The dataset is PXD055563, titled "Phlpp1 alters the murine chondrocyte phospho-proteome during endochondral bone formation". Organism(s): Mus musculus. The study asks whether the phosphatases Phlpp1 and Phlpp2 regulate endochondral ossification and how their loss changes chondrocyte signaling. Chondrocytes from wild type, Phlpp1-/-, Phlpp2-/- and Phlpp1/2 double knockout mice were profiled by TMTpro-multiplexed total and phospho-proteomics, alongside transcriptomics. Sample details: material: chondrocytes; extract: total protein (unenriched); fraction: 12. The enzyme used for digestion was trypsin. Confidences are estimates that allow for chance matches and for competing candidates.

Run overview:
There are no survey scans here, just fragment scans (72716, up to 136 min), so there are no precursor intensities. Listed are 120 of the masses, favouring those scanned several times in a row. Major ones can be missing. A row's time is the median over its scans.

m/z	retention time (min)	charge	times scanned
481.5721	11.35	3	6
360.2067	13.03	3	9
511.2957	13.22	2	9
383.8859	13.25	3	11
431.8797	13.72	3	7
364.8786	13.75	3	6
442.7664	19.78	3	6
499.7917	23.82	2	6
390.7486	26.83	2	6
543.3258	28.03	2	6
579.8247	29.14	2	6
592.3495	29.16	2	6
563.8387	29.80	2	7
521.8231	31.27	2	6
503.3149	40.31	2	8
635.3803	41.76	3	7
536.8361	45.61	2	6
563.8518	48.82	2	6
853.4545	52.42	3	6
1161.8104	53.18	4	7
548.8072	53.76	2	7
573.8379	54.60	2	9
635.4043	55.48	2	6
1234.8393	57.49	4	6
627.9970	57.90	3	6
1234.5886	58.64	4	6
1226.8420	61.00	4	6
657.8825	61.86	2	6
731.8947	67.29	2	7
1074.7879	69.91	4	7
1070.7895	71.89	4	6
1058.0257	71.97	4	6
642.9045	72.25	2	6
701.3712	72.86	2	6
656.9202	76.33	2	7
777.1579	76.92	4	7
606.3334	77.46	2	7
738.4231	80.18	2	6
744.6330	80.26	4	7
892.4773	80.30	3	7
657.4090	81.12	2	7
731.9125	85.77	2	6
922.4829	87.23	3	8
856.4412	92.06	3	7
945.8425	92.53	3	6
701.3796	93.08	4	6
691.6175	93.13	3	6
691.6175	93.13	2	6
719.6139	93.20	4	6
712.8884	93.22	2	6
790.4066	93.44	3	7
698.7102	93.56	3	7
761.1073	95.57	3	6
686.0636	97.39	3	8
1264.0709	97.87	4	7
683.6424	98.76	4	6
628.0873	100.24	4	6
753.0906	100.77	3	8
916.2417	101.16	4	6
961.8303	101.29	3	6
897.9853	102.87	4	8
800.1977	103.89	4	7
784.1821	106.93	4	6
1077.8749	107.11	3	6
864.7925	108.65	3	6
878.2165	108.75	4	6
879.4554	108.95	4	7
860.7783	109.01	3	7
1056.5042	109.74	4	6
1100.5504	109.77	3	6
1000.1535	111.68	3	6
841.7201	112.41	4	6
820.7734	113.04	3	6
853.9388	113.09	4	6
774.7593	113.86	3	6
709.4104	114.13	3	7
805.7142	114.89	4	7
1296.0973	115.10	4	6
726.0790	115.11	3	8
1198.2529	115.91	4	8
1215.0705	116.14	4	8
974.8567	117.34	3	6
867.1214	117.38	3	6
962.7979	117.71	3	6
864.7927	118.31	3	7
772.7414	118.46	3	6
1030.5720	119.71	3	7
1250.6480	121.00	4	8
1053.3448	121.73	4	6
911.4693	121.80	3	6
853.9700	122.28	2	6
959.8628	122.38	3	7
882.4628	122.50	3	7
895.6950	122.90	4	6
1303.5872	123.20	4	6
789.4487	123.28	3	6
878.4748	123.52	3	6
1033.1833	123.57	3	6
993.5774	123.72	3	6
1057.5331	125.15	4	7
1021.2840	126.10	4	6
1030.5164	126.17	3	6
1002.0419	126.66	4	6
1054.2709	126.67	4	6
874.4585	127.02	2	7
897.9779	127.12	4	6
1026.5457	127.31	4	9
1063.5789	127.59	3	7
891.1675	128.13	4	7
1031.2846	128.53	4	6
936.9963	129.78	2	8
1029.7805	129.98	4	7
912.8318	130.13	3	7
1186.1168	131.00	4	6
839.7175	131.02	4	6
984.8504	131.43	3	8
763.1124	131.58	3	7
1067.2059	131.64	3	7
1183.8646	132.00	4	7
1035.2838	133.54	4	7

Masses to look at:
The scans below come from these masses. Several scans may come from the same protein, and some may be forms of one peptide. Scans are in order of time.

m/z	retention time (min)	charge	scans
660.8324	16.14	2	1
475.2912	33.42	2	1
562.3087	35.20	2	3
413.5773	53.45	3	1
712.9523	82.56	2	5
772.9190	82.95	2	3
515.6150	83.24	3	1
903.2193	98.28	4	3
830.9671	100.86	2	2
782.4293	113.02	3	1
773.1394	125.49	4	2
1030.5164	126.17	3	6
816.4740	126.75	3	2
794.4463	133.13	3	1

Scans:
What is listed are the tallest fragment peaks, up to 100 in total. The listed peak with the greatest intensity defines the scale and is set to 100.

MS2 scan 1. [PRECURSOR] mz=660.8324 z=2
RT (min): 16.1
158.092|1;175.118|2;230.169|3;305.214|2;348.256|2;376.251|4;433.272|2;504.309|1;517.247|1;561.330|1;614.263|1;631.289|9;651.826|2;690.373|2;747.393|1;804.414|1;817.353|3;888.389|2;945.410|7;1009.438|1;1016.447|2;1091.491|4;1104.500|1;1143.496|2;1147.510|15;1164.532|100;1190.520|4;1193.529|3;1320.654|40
Ions assigned:
y1-NH3: 158.092
y1: 175.118
intact tag: 305.214
a1: 348.256
b1: 376.251
b2: 433.272
b3: 504.309
y7: 517.247
b4: 561.330
y9-NH3: 614.263
y9: 631.289
precursor-H2O(2+): 651.826
b5: 690.373
b6: 747.393
b7: 804.414
y11: 817.353
y12: 888.389
y13: 945.410
precursor: 1320.654
Interpretation: (+304.21)-AGAGEGGGGGGGGR [almost certain, 99%]
From: Inactive phospholipase C-like protein 2 (Plcl2, Q8K394)

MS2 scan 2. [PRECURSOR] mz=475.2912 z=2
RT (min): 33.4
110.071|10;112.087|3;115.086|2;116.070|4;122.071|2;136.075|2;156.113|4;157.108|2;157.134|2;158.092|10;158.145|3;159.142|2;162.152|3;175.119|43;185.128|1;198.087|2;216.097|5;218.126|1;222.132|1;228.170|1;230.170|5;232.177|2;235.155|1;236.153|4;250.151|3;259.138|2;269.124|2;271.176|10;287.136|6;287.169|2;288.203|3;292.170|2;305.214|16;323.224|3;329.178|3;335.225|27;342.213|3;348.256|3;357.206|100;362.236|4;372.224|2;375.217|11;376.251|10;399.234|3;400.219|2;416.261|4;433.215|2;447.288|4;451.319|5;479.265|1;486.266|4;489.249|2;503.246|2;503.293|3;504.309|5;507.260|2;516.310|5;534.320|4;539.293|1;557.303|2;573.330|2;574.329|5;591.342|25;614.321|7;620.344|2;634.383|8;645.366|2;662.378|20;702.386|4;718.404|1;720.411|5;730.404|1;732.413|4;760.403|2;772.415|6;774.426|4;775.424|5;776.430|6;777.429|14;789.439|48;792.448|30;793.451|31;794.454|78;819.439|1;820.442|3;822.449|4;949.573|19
Ions assigned:
Imm-R-NH3: 112.087
y1-H2O: 157.108
y1-NH3: 158.092
y1: 175.119
ASG-H2O internal: 198.087
ASG internal: 216.097
y2-NH3: 271.176
ASGA internal: 287.136
y2: 288.203
intact tag: 305.214
SGAL internal: 329.178
y3-NH3: 342.213
a1: 348.256
b1: 376.251
y4-NH3: 399.234
y4: 416.261
b2: 447.288
y5-NH3: 486.266
y5: 503.293
b3-H2O: 516.310
b3: 534.320
y6-NH3: 557.303
b4-H2O: 573.330
y6: 574.329
b4: 591.342
a5: 634.383
b5: 662.378
precursor: 949.573
Interpretation: (+304.21)-AASGALR [almost certain, 99%]
From: Catenin delta-1 (Ctnnd1, P30999)

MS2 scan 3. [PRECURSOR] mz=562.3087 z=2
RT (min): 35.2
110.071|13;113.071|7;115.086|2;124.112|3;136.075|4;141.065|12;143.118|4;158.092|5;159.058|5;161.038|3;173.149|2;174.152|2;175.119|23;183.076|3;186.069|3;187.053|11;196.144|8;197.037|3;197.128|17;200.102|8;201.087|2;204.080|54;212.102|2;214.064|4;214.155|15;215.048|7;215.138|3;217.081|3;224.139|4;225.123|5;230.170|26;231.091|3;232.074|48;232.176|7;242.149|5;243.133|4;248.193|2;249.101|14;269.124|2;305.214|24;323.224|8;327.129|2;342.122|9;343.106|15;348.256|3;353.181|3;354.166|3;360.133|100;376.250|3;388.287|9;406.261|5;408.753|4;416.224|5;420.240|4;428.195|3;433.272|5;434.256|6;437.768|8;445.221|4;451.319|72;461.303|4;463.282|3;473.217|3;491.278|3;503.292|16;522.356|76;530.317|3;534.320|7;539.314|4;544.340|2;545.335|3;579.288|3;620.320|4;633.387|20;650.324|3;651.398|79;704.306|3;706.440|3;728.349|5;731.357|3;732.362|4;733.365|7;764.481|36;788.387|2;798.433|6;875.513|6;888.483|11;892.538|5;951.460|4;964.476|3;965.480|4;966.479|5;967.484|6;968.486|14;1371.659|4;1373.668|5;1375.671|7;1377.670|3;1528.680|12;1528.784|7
Ions assigned:
EA-H2O internal: 183.076
AQ internal: 200.102
EA internal: 201.087
a2: 204.080
b2-H2O: 214.064
QI-CO internal: 214.155
IE-CO internal: 215.138
IE-H2O internal: 225.123
b2: 232.074
QI internal: 242.149
IE internal: 243.133
intact tag: 305.214
b3-H2O: 342.122
b3-NH3: 343.106
b3: 360.133
y5-H2O(2+): 437.768
a4: 445.221
y1: 451.319
b4: 473.217
y2: 522.356
y3-H2O: 633.387
y3: 651.398
y4: 764.481
y5-NH3: 875.513
y5: 892.538
Interpretation: C(+57.02)AQIEAK(+304.21) [almost certain, 98%]
From: Nucleosome assembly protein 1-like 1 (Nap1l1, P28656)

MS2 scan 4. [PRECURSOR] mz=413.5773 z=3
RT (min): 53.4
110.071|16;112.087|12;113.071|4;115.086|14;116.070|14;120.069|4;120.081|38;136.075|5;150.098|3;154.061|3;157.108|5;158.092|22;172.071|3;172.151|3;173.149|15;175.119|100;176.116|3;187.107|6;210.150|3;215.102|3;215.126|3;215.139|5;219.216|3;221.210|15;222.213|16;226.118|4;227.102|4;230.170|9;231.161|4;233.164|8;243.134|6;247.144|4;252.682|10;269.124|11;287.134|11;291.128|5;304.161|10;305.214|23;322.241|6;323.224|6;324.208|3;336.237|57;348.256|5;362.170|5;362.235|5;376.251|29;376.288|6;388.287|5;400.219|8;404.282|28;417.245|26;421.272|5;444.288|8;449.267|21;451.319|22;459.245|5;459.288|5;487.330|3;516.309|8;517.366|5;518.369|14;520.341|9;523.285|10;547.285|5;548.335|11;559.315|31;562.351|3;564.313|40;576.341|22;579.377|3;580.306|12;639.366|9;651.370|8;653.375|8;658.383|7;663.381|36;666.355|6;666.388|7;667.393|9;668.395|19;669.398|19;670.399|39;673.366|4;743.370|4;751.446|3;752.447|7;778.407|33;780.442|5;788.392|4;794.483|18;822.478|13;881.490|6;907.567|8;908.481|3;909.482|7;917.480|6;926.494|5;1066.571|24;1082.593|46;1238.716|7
Ions assigned:
Imm-R-NH3: 112.087
Imm-F: 120.081
y1-H2O: 157.108
y1-NH3: 158.092
y1: 175.119
b1(2+): 231.161
y2-NH3: 287.134
y2: 304.161
intact tag: 305.214
DVF internal: 362.170
y3-NH3: 400.219
y3: 417.245
y4-NH3: 547.285
b2-NH3: 559.315
y4: 564.313
b2: 576.341
b3-NH3: 658.383
y5: 663.381
y6: 778.407
a4: 794.483
b4: 822.478
precursor: 1238.716
Interpretation: (+304.21)-RDVFLER [almost certain, 99%]
From: DNA-directed RNA polymerase II subunit RPB1 (Polr2a, P08775)

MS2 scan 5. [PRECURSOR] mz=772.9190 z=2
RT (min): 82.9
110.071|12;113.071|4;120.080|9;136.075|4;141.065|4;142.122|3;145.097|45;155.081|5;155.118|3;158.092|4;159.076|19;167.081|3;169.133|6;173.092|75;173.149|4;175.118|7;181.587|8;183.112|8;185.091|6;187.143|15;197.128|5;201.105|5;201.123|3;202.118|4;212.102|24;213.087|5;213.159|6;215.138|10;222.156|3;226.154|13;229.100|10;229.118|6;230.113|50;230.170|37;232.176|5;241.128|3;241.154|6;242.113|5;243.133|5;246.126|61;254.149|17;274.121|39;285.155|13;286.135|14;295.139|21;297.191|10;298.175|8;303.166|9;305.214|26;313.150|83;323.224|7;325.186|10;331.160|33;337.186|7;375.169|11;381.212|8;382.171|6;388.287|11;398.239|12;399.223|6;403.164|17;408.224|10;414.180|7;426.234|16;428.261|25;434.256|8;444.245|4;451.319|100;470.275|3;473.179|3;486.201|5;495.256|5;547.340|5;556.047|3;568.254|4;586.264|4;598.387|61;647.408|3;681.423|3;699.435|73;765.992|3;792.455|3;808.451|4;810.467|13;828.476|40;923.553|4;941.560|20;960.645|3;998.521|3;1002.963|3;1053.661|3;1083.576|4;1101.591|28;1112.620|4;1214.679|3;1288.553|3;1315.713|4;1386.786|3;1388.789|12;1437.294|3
Ions assigned:
Imm-F: 120.080
GT-H2O internal: 141.065
a2: 145.097
b2-H2O: 155.081
GT internal: 159.076
b2: 173.092
TI-CO internal: 187.143
TI-H2O internal: 197.128
a3: 202.118
b3-H2O: 212.102
TI internal: 215.138
b3: 230.113
LE internal: 243.133
IC(+57.02)-CO internal: 246.126
IC(+57.02) internal: 274.121
a4: 303.166
intact tag: 305.214
b4-H2O: 313.150
b4: 331.160
TIC(+57.02) internal: 375.169
C(+57.02)LE internal: 403.164
b5-H2O: 426.234
b5: 444.245
y1: 451.319
b6-H2O: 586.264
y2: 598.387
y3-H2O: 681.423
y3: 699.435
y4-H2O: 810.467
y4: 828.476
y5-H2O: 923.553
y5: 941.560
y6-H2O: 1083.576
y6: 1101.591
y7: 1214.679
y8: 1315.713
Interpretation: TAGTIC(+57.02)LETFK(+304.21) [almost certain, 99%]
From: Eukaryotic peptide chain release factor GTP-binding subunit ERF3A (Gspt1, Q8R050) (or a close relative)

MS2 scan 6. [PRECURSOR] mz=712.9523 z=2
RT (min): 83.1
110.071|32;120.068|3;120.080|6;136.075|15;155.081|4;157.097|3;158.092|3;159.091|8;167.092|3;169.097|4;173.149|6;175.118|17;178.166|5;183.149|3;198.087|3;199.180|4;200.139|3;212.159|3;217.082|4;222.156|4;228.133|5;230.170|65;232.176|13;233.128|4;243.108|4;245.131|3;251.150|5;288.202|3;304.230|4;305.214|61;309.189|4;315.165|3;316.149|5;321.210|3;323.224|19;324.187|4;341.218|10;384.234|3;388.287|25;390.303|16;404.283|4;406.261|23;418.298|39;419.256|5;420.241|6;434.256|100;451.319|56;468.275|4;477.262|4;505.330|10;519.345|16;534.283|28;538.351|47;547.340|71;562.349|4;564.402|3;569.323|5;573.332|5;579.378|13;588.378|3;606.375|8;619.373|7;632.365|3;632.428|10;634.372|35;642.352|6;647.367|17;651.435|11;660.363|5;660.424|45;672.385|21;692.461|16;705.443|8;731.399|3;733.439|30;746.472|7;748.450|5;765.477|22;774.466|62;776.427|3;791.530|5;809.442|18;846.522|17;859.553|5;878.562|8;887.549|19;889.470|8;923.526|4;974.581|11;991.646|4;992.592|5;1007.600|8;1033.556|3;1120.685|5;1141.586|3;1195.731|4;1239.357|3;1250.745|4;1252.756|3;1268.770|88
Ions assigned:
intact tag: 305.214
NIS internal: 315.165
LIN internal: 341.218
a1: 406.261
b1: 434.256
y1: 451.319
a2: 519.345
y2: 538.351
b2: 547.340
a3: 632.428
y3: 651.435
b3: 660.424
a4: 746.472
y4-NH3: 748.450
y4: 765.477
b4: 774.466
a5: 859.553
y5: 878.562
b5: 887.549
b6: 974.581
y6: 991.646
Interpretation: (+304.21)-ELINISK(+304.21) [almost certain, 98%]
From: DNA-directed RNA polymerase II subunit RPB1 (Polr2a, P08775)

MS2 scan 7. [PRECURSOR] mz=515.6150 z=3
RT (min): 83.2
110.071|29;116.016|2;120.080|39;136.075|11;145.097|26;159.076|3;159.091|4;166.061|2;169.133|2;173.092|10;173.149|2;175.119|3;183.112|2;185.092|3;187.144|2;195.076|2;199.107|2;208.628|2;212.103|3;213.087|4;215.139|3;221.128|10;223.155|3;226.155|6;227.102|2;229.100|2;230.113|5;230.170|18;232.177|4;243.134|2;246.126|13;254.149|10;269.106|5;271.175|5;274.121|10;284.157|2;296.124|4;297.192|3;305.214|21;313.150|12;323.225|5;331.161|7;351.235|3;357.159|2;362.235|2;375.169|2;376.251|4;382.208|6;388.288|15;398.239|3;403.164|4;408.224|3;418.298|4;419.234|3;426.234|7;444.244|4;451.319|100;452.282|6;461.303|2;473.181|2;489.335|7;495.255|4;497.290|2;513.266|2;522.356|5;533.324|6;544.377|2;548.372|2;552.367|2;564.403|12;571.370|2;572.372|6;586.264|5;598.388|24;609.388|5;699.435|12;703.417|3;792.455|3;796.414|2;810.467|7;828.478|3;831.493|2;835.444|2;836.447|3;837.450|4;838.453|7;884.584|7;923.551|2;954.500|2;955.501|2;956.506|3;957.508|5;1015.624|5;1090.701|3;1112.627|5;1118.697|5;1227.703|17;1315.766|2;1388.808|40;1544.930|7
The same neutral mass as scan 5, at another charge and at about the same time. Shared peaks include that scan's b2, b3, b4, b5, y1, y2, y3 and y4.
Ions assigned:
Imm-F: 120.080
a2: 145.097
b2: 173.092
b3-H2O: 212.103
b3: 230.113
intact tag: 305.214
b4-H2O: 313.150
b4: 331.161
TIC(+57.02)-H2O internal: 357.159
TIC(+57.02) internal: 375.169
C(+57.02)LE internal: 403.164
b5-H2O: 426.234
b5: 444.244
y1: 451.319
b6-H2O: 586.264
y2: 598.388
y3: 699.435
y4-H2O: 810.467
y4: 828.478
y5-H2O: 923.551
Interpretation: TAGTIC(+57.02)LETFK(+304.21) [almost certain, 99%]
From: Eukaryotic peptide chain release factor GTP-binding subunit ERF3A (Gspt1, Q8R050) (or a close relative)

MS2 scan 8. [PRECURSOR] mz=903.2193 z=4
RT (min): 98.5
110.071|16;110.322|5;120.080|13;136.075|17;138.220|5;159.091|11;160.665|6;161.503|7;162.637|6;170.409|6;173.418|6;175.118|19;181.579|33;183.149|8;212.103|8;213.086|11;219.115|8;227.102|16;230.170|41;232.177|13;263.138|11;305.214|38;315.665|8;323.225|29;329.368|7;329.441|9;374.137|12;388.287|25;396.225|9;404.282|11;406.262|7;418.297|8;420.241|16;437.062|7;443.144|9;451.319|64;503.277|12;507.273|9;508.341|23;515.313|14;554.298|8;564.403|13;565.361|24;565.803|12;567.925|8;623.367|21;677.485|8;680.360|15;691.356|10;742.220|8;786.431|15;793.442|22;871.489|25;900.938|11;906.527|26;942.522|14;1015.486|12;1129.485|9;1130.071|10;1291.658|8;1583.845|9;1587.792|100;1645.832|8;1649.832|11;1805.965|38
Ions assigned: nothing assigned
Interpretation: none found

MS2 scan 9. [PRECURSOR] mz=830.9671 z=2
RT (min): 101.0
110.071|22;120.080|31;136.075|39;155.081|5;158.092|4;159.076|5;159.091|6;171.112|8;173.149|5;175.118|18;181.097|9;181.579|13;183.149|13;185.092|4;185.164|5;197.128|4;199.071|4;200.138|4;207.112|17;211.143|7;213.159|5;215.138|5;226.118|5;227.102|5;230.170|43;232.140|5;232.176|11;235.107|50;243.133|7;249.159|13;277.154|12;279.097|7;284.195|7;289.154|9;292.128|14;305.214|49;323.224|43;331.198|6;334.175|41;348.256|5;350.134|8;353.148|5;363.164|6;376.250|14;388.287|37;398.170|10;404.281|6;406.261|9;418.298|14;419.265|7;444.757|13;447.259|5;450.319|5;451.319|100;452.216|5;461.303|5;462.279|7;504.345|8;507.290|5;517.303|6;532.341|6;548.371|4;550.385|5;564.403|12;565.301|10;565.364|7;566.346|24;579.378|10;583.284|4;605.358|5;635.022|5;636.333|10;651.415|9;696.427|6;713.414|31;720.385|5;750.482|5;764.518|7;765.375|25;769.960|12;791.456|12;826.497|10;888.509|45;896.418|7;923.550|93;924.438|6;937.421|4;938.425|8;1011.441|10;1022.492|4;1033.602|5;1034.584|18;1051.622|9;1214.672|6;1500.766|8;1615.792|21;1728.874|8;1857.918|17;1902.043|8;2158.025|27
Ions assigned:
Imm-F: 120.080
Imm-Y: 136.075
a2: 207.112
b2: 235.107
AVL internal: 284.195
intact tag: 305.214
b3: 334.175
a4: 419.265
b4: 447.259
y1: 451.319
y5(2+): 462.279
y6-H2O(2+): 517.303
y2: 566.346
y3: 713.414
y4: 826.497
y5: 923.550
y6-H2O: 1033.602
y6-NH3: 1034.584
y7: 1214.672
Interpretation: YAVLYQPLFDK(+304.21) [almost certain, 99%]
From: Nucleosome assembly protein 1-like 1 (Nap1l1, P28656)

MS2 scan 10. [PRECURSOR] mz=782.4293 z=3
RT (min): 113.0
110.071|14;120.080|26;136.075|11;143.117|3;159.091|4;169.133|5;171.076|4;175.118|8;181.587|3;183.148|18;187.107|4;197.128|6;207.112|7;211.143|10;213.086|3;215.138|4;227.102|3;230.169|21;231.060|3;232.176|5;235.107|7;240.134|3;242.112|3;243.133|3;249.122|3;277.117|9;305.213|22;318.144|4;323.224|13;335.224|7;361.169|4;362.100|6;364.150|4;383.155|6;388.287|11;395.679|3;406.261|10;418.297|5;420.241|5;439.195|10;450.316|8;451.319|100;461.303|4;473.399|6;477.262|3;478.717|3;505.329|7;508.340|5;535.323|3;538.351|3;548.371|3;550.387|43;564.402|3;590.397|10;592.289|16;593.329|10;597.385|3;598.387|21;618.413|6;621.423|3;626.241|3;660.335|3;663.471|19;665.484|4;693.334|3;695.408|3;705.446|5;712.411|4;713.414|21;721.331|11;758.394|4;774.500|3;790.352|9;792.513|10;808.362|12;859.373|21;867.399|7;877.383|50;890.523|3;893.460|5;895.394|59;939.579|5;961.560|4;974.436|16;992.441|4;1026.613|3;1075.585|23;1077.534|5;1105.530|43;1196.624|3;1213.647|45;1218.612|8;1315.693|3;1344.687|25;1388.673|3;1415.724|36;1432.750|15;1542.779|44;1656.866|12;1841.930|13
Ions assigned:
Imm-F: 120.080
intact tag: 305.213
SFE internal: 364.150
b1: 420.241
y1: 451.319
b2: 477.262
y2: 550.387
b3: 592.289
y3: 663.471
a4: 693.334
b4: 721.331
y4-H2O: 774.500
b5-H2O: 790.352
y4: 792.513
b5: 808.362
a6: 867.399
b6-H2O: 877.383
b6: 895.394
y5: 939.579
b7-H2O: 974.436
b7: 992.441
y6: 1026.613
a8: 1077.534
b8: 1105.530
b9: 1218.612
b11-H2O: 1388.673
Interpretation: (+304.21)-DGDESSPILTSFELVK(+304.21) [almost certain, 99%]
From: Phosphatidylinositol 3-kinase catalytic subunit type 3 (Pik3c3, Q6PF93)
Looks chimeric with: (+304.21)-TVLSANADHMAQIEGLMDDVDFK(+304.21) [z=4] - b2 505.329, y2 598.387, b3 618.413, b4 705.446, y3 713.414, b6 890.523, b7 961.560, b9 1213.647, b10 1344.687, b11 1415.724, b13 1656.866

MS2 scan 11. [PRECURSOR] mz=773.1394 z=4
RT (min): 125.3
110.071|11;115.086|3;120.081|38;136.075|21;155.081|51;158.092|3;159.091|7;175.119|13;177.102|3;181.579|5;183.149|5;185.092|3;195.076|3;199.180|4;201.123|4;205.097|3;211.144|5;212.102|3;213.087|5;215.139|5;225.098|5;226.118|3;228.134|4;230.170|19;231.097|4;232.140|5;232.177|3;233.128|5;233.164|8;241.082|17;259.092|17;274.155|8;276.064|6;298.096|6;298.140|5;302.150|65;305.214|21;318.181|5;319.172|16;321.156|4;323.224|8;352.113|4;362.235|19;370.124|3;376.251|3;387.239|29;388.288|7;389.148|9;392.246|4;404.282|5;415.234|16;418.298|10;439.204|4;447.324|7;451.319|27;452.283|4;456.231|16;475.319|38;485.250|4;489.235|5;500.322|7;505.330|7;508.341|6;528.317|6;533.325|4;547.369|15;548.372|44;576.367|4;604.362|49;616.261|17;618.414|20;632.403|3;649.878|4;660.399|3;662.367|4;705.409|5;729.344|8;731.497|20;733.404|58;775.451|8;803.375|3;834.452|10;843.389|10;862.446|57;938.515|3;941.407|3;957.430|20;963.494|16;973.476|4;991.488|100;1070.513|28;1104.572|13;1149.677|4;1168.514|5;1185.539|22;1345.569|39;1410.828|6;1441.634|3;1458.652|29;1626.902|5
Ions assigned:
Imm-H: 110.071
Imm-F: 120.081
PG internal: 155.081
y1-NH3: 158.092
y1: 175.119
GF-CO internal: 177.102
LP-CO internal: 183.149
GF internal: 205.097
LP internal: 211.144
HS internal: 225.098
LN internal: 228.134
EE-CO internal: 231.097
y2: 232.140
EE-H2O internal: 241.082
EE internal: 259.092
C(+57.02)D internal: 276.064
C(+57.02)H internal: 298.096
PGF internal: 302.150
intact tag: 305.214
GFI internal: 318.181
y3: 319.172
b1: 362.235
LC(+57.02)D internal: 389.148
LPGF internal: 415.234
y4-NH3: 439.204
a2: 447.324
y4: 456.231
b2: 475.319
PGFIL internal: 528.317
a3: 576.367
b3: 604.362
y5: 616.261
a4: 705.409
y6: 729.344
b4: 733.404
a5: 834.452
y7: 843.389
b5: 862.446
y8: 957.430
a6: 963.494
b6-H2O: 973.476
b6: 991.488
y9: 1070.513
b7: 1104.572
y10-NH3: 1168.514
y10: 1185.539
y11: 1345.569
y12-NH3: 1441.634
y12: 1458.652
Interpretation: (+304.21)-GIEEEEILPGFILC(+57.02)DLNNLC(+57.02)HSGR [almost certain, 99%]
From: Eukaryotic peptide chain release factor GTP-binding subunit ERF3A (Gspt1, Q8R050)

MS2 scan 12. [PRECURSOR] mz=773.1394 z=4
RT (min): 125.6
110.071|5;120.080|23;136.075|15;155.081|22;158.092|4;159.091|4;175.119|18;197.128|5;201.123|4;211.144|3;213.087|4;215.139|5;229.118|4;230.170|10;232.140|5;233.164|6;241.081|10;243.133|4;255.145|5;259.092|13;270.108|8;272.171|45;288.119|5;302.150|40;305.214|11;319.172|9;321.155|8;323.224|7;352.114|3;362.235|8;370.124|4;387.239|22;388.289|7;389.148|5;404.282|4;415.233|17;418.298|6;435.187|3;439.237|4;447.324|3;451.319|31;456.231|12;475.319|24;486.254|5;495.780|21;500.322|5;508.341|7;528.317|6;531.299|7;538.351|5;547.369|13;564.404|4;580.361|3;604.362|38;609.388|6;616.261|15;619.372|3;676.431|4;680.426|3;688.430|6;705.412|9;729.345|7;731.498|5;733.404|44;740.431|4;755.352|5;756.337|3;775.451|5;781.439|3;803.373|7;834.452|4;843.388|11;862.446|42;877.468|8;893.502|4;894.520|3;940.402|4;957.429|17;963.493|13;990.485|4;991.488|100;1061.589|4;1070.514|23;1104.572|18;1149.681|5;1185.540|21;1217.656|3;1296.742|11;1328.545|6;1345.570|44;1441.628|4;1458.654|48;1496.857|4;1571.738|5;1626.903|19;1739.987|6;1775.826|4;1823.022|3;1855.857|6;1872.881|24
The same precursor as scan 11 and at about the same time. Shared peaks include that scan's y5, y6, y7, y8, y9, y10, y11 and y12.
Ions assigned:
Imm-H: 110.071
Imm-F: 120.080
PG internal: 155.081
y1-NH3: 158.092
y1: 175.119
DL-CO internal: 201.123
LP internal: 211.144
IE-CO internal: 215.139
DL internal: 229.118
y2: 232.140
EE-H2O internal: 241.081
IE internal: 243.133
EE internal: 259.092
PGF internal: 302.150
intact tag: 305.214
y3: 319.172
b1: 362.235
LC(+57.02)D internal: 389.148
LPGF internal: 415.233
a2: 447.324
y4: 456.231
b2: 475.319
PGFIL internal: 528.317
b3: 604.362
y5: 616.261
a4: 705.412
y6: 729.345
b4: 733.404
a5: 834.452
y7: 843.388
b5: 862.446
y8-NH3: 940.402
y8: 957.429
a6: 963.493
b6: 991.488
y9: 1070.514
b7: 1104.572
y10: 1185.540
b8: 1217.656
y11-NH3: 1328.545
y11: 1345.570
y12-NH3: 1441.628
y12: 1458.654
y13: 1571.738
y15: 1775.826
y16-NH3: 1855.857
y16: 1872.881
Interpretation: (+304.21)-GIEEEEILPGFILC(+57.02)DLNNLC(+57.02)HSGR [almost certain, 99%]
From: Eukaryotic peptide chain release factor GTP-binding subunit ERF3A (Gspt1, Q8R050)

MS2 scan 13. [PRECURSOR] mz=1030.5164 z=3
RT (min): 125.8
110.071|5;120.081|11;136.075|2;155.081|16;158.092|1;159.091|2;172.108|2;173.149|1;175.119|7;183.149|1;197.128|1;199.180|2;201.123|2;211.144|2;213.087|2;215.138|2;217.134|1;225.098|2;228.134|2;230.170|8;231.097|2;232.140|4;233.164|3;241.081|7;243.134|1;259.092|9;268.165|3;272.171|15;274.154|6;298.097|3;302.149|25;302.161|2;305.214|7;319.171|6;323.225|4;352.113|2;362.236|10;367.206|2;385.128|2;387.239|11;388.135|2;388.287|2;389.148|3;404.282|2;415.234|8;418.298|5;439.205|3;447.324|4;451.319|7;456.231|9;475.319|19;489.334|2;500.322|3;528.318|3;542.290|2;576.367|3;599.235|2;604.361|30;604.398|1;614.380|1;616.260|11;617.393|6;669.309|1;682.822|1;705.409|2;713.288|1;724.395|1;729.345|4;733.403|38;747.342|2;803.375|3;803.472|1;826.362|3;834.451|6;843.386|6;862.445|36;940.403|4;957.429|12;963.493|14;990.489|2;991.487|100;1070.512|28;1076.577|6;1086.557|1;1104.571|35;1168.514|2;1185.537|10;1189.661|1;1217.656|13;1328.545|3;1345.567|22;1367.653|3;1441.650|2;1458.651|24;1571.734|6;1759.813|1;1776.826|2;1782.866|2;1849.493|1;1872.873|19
Same neutral mass as scan 11, in a different charge state. The peaks in common include scan 11's y5, y6, y7, y8, y9, y10, y11 and y12.
Ions assigned:
Imm-H: 110.071
Imm-F: 120.081
PG internal: 155.081
y1-NH3: 158.092
y1: 175.119
LP-CO internal: 183.149
LP internal: 211.144
IE-CO internal: 215.138
HS internal: 225.098
LN internal: 228.134
EE-CO internal: 231.097
y2: 232.140
EE-H2O internal: 241.081
IE internal: 243.134
EE internal: 259.092
LPG internal: 268.165
C(+57.02)H internal: 298.097
PGF internal: 302.149
intact tag: 305.214
y3: 319.171
b1: 362.236
C(+57.02)HS internal: 385.128
EEE internal: 388.135
LC(+57.02)D internal: 389.148
LPGF internal: 415.234
y4-NH3: 439.205
a2: 447.324
y4: 456.231
b2: 475.319
PGFIL internal: 528.318
a3: 576.367
y5-NH3: 599.235
b3: 604.361
y5: 616.260
a4: 705.409
y6: 729.345
b4: 733.403
y7-NH3: 826.362
a5: 834.451
y7: 843.386
b5: 862.445
y8-NH3: 940.403
y8: 957.429
a6: 963.493
b6: 991.487
y9: 1070.512
a7: 1076.577
b7-H2O: 1086.557
b7: 1104.571
y10-NH3: 1168.514
y10: 1185.537
a8: 1189.661
b8: 1217.656
y11-NH3: 1328.545
y11: 1345.567
y12: 1458.651
y13: 1571.734
y16: 1872.873
Interpretation: (+304.21)-GIEEEEILPGFILC(+57.02)DLNNLC(+57.02)HSGR [almost certain, 99%]
From: Eukaryotic peptide chain release factor GTP-binding subunit ERF3A (Gspt1, Q8R050)

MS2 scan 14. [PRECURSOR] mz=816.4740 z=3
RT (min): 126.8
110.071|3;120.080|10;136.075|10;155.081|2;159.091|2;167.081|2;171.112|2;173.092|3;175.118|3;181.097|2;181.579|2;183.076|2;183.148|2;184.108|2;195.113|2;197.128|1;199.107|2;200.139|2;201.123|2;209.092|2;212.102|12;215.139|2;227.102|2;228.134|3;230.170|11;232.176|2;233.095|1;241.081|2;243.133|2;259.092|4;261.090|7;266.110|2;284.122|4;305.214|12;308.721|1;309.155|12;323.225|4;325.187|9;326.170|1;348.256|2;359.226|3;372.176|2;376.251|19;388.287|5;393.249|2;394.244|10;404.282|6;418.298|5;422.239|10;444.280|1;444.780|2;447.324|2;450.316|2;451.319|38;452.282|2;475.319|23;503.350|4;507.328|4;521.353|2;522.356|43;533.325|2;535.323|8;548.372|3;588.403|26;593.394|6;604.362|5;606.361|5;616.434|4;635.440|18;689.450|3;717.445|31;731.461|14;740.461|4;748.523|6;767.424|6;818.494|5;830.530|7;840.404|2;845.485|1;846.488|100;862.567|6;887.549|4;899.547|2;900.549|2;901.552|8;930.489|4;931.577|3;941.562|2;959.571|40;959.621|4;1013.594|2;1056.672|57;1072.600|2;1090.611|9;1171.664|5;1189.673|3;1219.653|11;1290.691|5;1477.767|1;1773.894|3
Ions assigned:
AT-H2O internal: 155.081
TP-CO internal: 171.112
AT internal: 173.092
TP-H2O internal: 181.097
PN-CO internal: 184.108
PP internal: 195.113
TP internal: 199.107
NL-CO internal: 200.139
PN internal: 212.102
LE-CO internal: 215.139
NL internal: 228.134
ME-CO internal: 233.095
EE-H2O internal: 241.081
LE internal: 243.133
EE internal: 259.092
ME internal: 261.090
intact tag: 305.214
PPN internal: 309.155
PNL internal: 325.187
a1: 348.256
LEE internal: 372.176
b1: 376.251
PPNL internal: 422.239
a2: 447.324
y1: 451.319
b2: 475.319
y2: 522.356
PPNLL internal: 535.323
b3: 588.403
PPNLLA internal: 606.361
y3: 635.440
a4: 689.450
b4: 717.445
y4: 748.523
a5: 818.494
b5: 846.488
y5: 862.567
a6: 931.577
b6-H2O: 941.562
b6: 959.571
y6: 959.621
y7: 1056.672
b7-H2O: 1072.600
b7: 1090.611
b8: 1219.653
b9: 1290.691
Interpretation: (+304.21)-AVLEELMEATPPNLLAK(+304.21) [almost certain, 99%]
From: Serine/threonine-protein kinase SMG1 (Smg1, Q8BKX6)
Looks chimeric with: (+304.21)-VVLDVGSGTGILC(+57.02)MFAAK(+304.21) [z=3] - b2 503.350, y3 593.394, b3 616.434, b4 731.461, y4 740.461, b5 830.530, b6 887.549, b10 1189.673

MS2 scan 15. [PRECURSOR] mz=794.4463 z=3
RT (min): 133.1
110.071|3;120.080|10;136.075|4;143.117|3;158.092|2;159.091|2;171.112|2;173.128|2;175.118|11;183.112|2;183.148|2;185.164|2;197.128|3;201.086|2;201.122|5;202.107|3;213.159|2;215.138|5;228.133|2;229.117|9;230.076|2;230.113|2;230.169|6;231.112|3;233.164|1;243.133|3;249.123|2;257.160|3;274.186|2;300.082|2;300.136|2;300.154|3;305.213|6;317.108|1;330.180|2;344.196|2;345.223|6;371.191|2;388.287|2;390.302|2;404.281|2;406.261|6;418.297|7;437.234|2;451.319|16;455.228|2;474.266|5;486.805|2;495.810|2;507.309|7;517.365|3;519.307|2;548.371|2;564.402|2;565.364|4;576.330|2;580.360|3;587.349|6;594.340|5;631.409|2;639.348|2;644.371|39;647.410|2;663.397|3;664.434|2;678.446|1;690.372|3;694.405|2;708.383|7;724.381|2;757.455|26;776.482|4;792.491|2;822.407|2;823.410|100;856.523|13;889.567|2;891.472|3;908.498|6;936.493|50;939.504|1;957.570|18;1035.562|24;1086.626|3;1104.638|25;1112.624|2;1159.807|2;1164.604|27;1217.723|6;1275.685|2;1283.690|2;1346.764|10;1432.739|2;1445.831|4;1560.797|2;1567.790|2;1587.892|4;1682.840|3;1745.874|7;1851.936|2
Ions assigned:
Imm-F: 120.080
LG-CO internal: 143.117
y1-NH3: 158.092
LG internal: 171.112
TV-CO internal: 173.128
y1: 175.118
TV-H2O internal: 183.112
IV-CO internal: 185.164
EA internal: 201.086
TV internal: 201.122
IV internal: 213.159
EI-CO internal: 215.138
DI internal: 229.117
ND internal: 230.076
FT-H2O internal: 231.112
EI internal: 243.133
FT internal: 249.123
y2-NH3: 257.160
y2: 274.186
GIE internal: 300.154
intact tag: 305.213
SND internal: 317.108
y3: 345.223
GIEA internal: 371.191
b1: 406.261
y4: 474.266
b2: 507.309
b3-H2O: 576.330
y5: 587.349
b3: 594.340
y6: 644.371
b4-H2O: 690.372
b4: 708.383
y7: 757.455
b5: 823.410
y8: 856.523
a6: 908.498
b6: 936.493
y9: 957.570
b7: 1035.562
y10-H2O: 1086.626
y10: 1104.638
b8: 1164.604
y11: 1217.723
y12: 1346.764
y13: 1445.831
Interpretation: (+304.21)-TTSNDIVEIFTVLGIEAVR [almost certain, 99%]
From: DNA-directed RNA polymerase II subunit RPB1 (Polr2a, P08775)

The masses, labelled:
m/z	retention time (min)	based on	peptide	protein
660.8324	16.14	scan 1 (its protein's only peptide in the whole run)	(+304.21)-AGAGEGGGGGGGGR	Plcl2 (rests on one peptide)
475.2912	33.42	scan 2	(+304.21)-AASGALR	Ctnnd1
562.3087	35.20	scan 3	C(+57.02)AQIEAK(+304.21)	Nap1l1
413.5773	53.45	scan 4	(+304.21)-RDVFLER	Polr2a
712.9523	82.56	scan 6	(+304.21)-ELINISK(+304.21)	Polr2a
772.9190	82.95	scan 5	TAGTIC(+57.02)LETFK(+304.21)	Gspt1 (or a close relative)
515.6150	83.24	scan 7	TAGTIC(+57.02)LETFK(+304.21)	Gspt1 (or a close relative)
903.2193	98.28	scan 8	unknown	-
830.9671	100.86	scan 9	YAVLYQPLFDK(+304.21)	Nap1l1
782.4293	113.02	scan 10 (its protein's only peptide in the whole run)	(+304.21)-DGDESSPILTSFELVK(+304.21)	Pik3c3 (rests on one peptide)
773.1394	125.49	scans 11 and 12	(+304.21)-GIEEEEILPGFILC(+57.02)DLNNLC(+57.02)HSGR	Gspt1
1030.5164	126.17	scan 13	(+304.21)-GIEEEEILPGFILC(+57.02)DLNNLC(+57.02)HSGR	Gspt1
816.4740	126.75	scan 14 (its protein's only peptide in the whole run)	(+304.21)-AVLEELMEATPPNLLAK(+304.21)	Smg1 (rests on one peptide)
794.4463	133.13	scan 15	(+304.21)-TTSNDIVEIFTVLGIEAVR	Polr2a

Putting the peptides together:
- Scans 3 and 9: 2 peptides of Nucleosome assembly protein 1-like 1 (Nap1l1, P28656). These scans cover residues 88-94 and 106-116 of its 391 residues.
- Scans 4, 6 and 15: 3 peptides of DNA-directed RNA polymerase II subunit RPB1 (Polr2a, P08775). These scans cover residues 551-557, 1126-1132 and 1357-1375 of its 1970 residues.
- Scans 5, 7, 11, 12 and 13: 2 peptides of Eukaryotic peptide chain release factor GTP-binding subunit ERF3A (Gspt1, Q8R050). These scans cover residues 505-528 and 596-606 of its 636 residues. 1 of the peptides could also come from a close relative.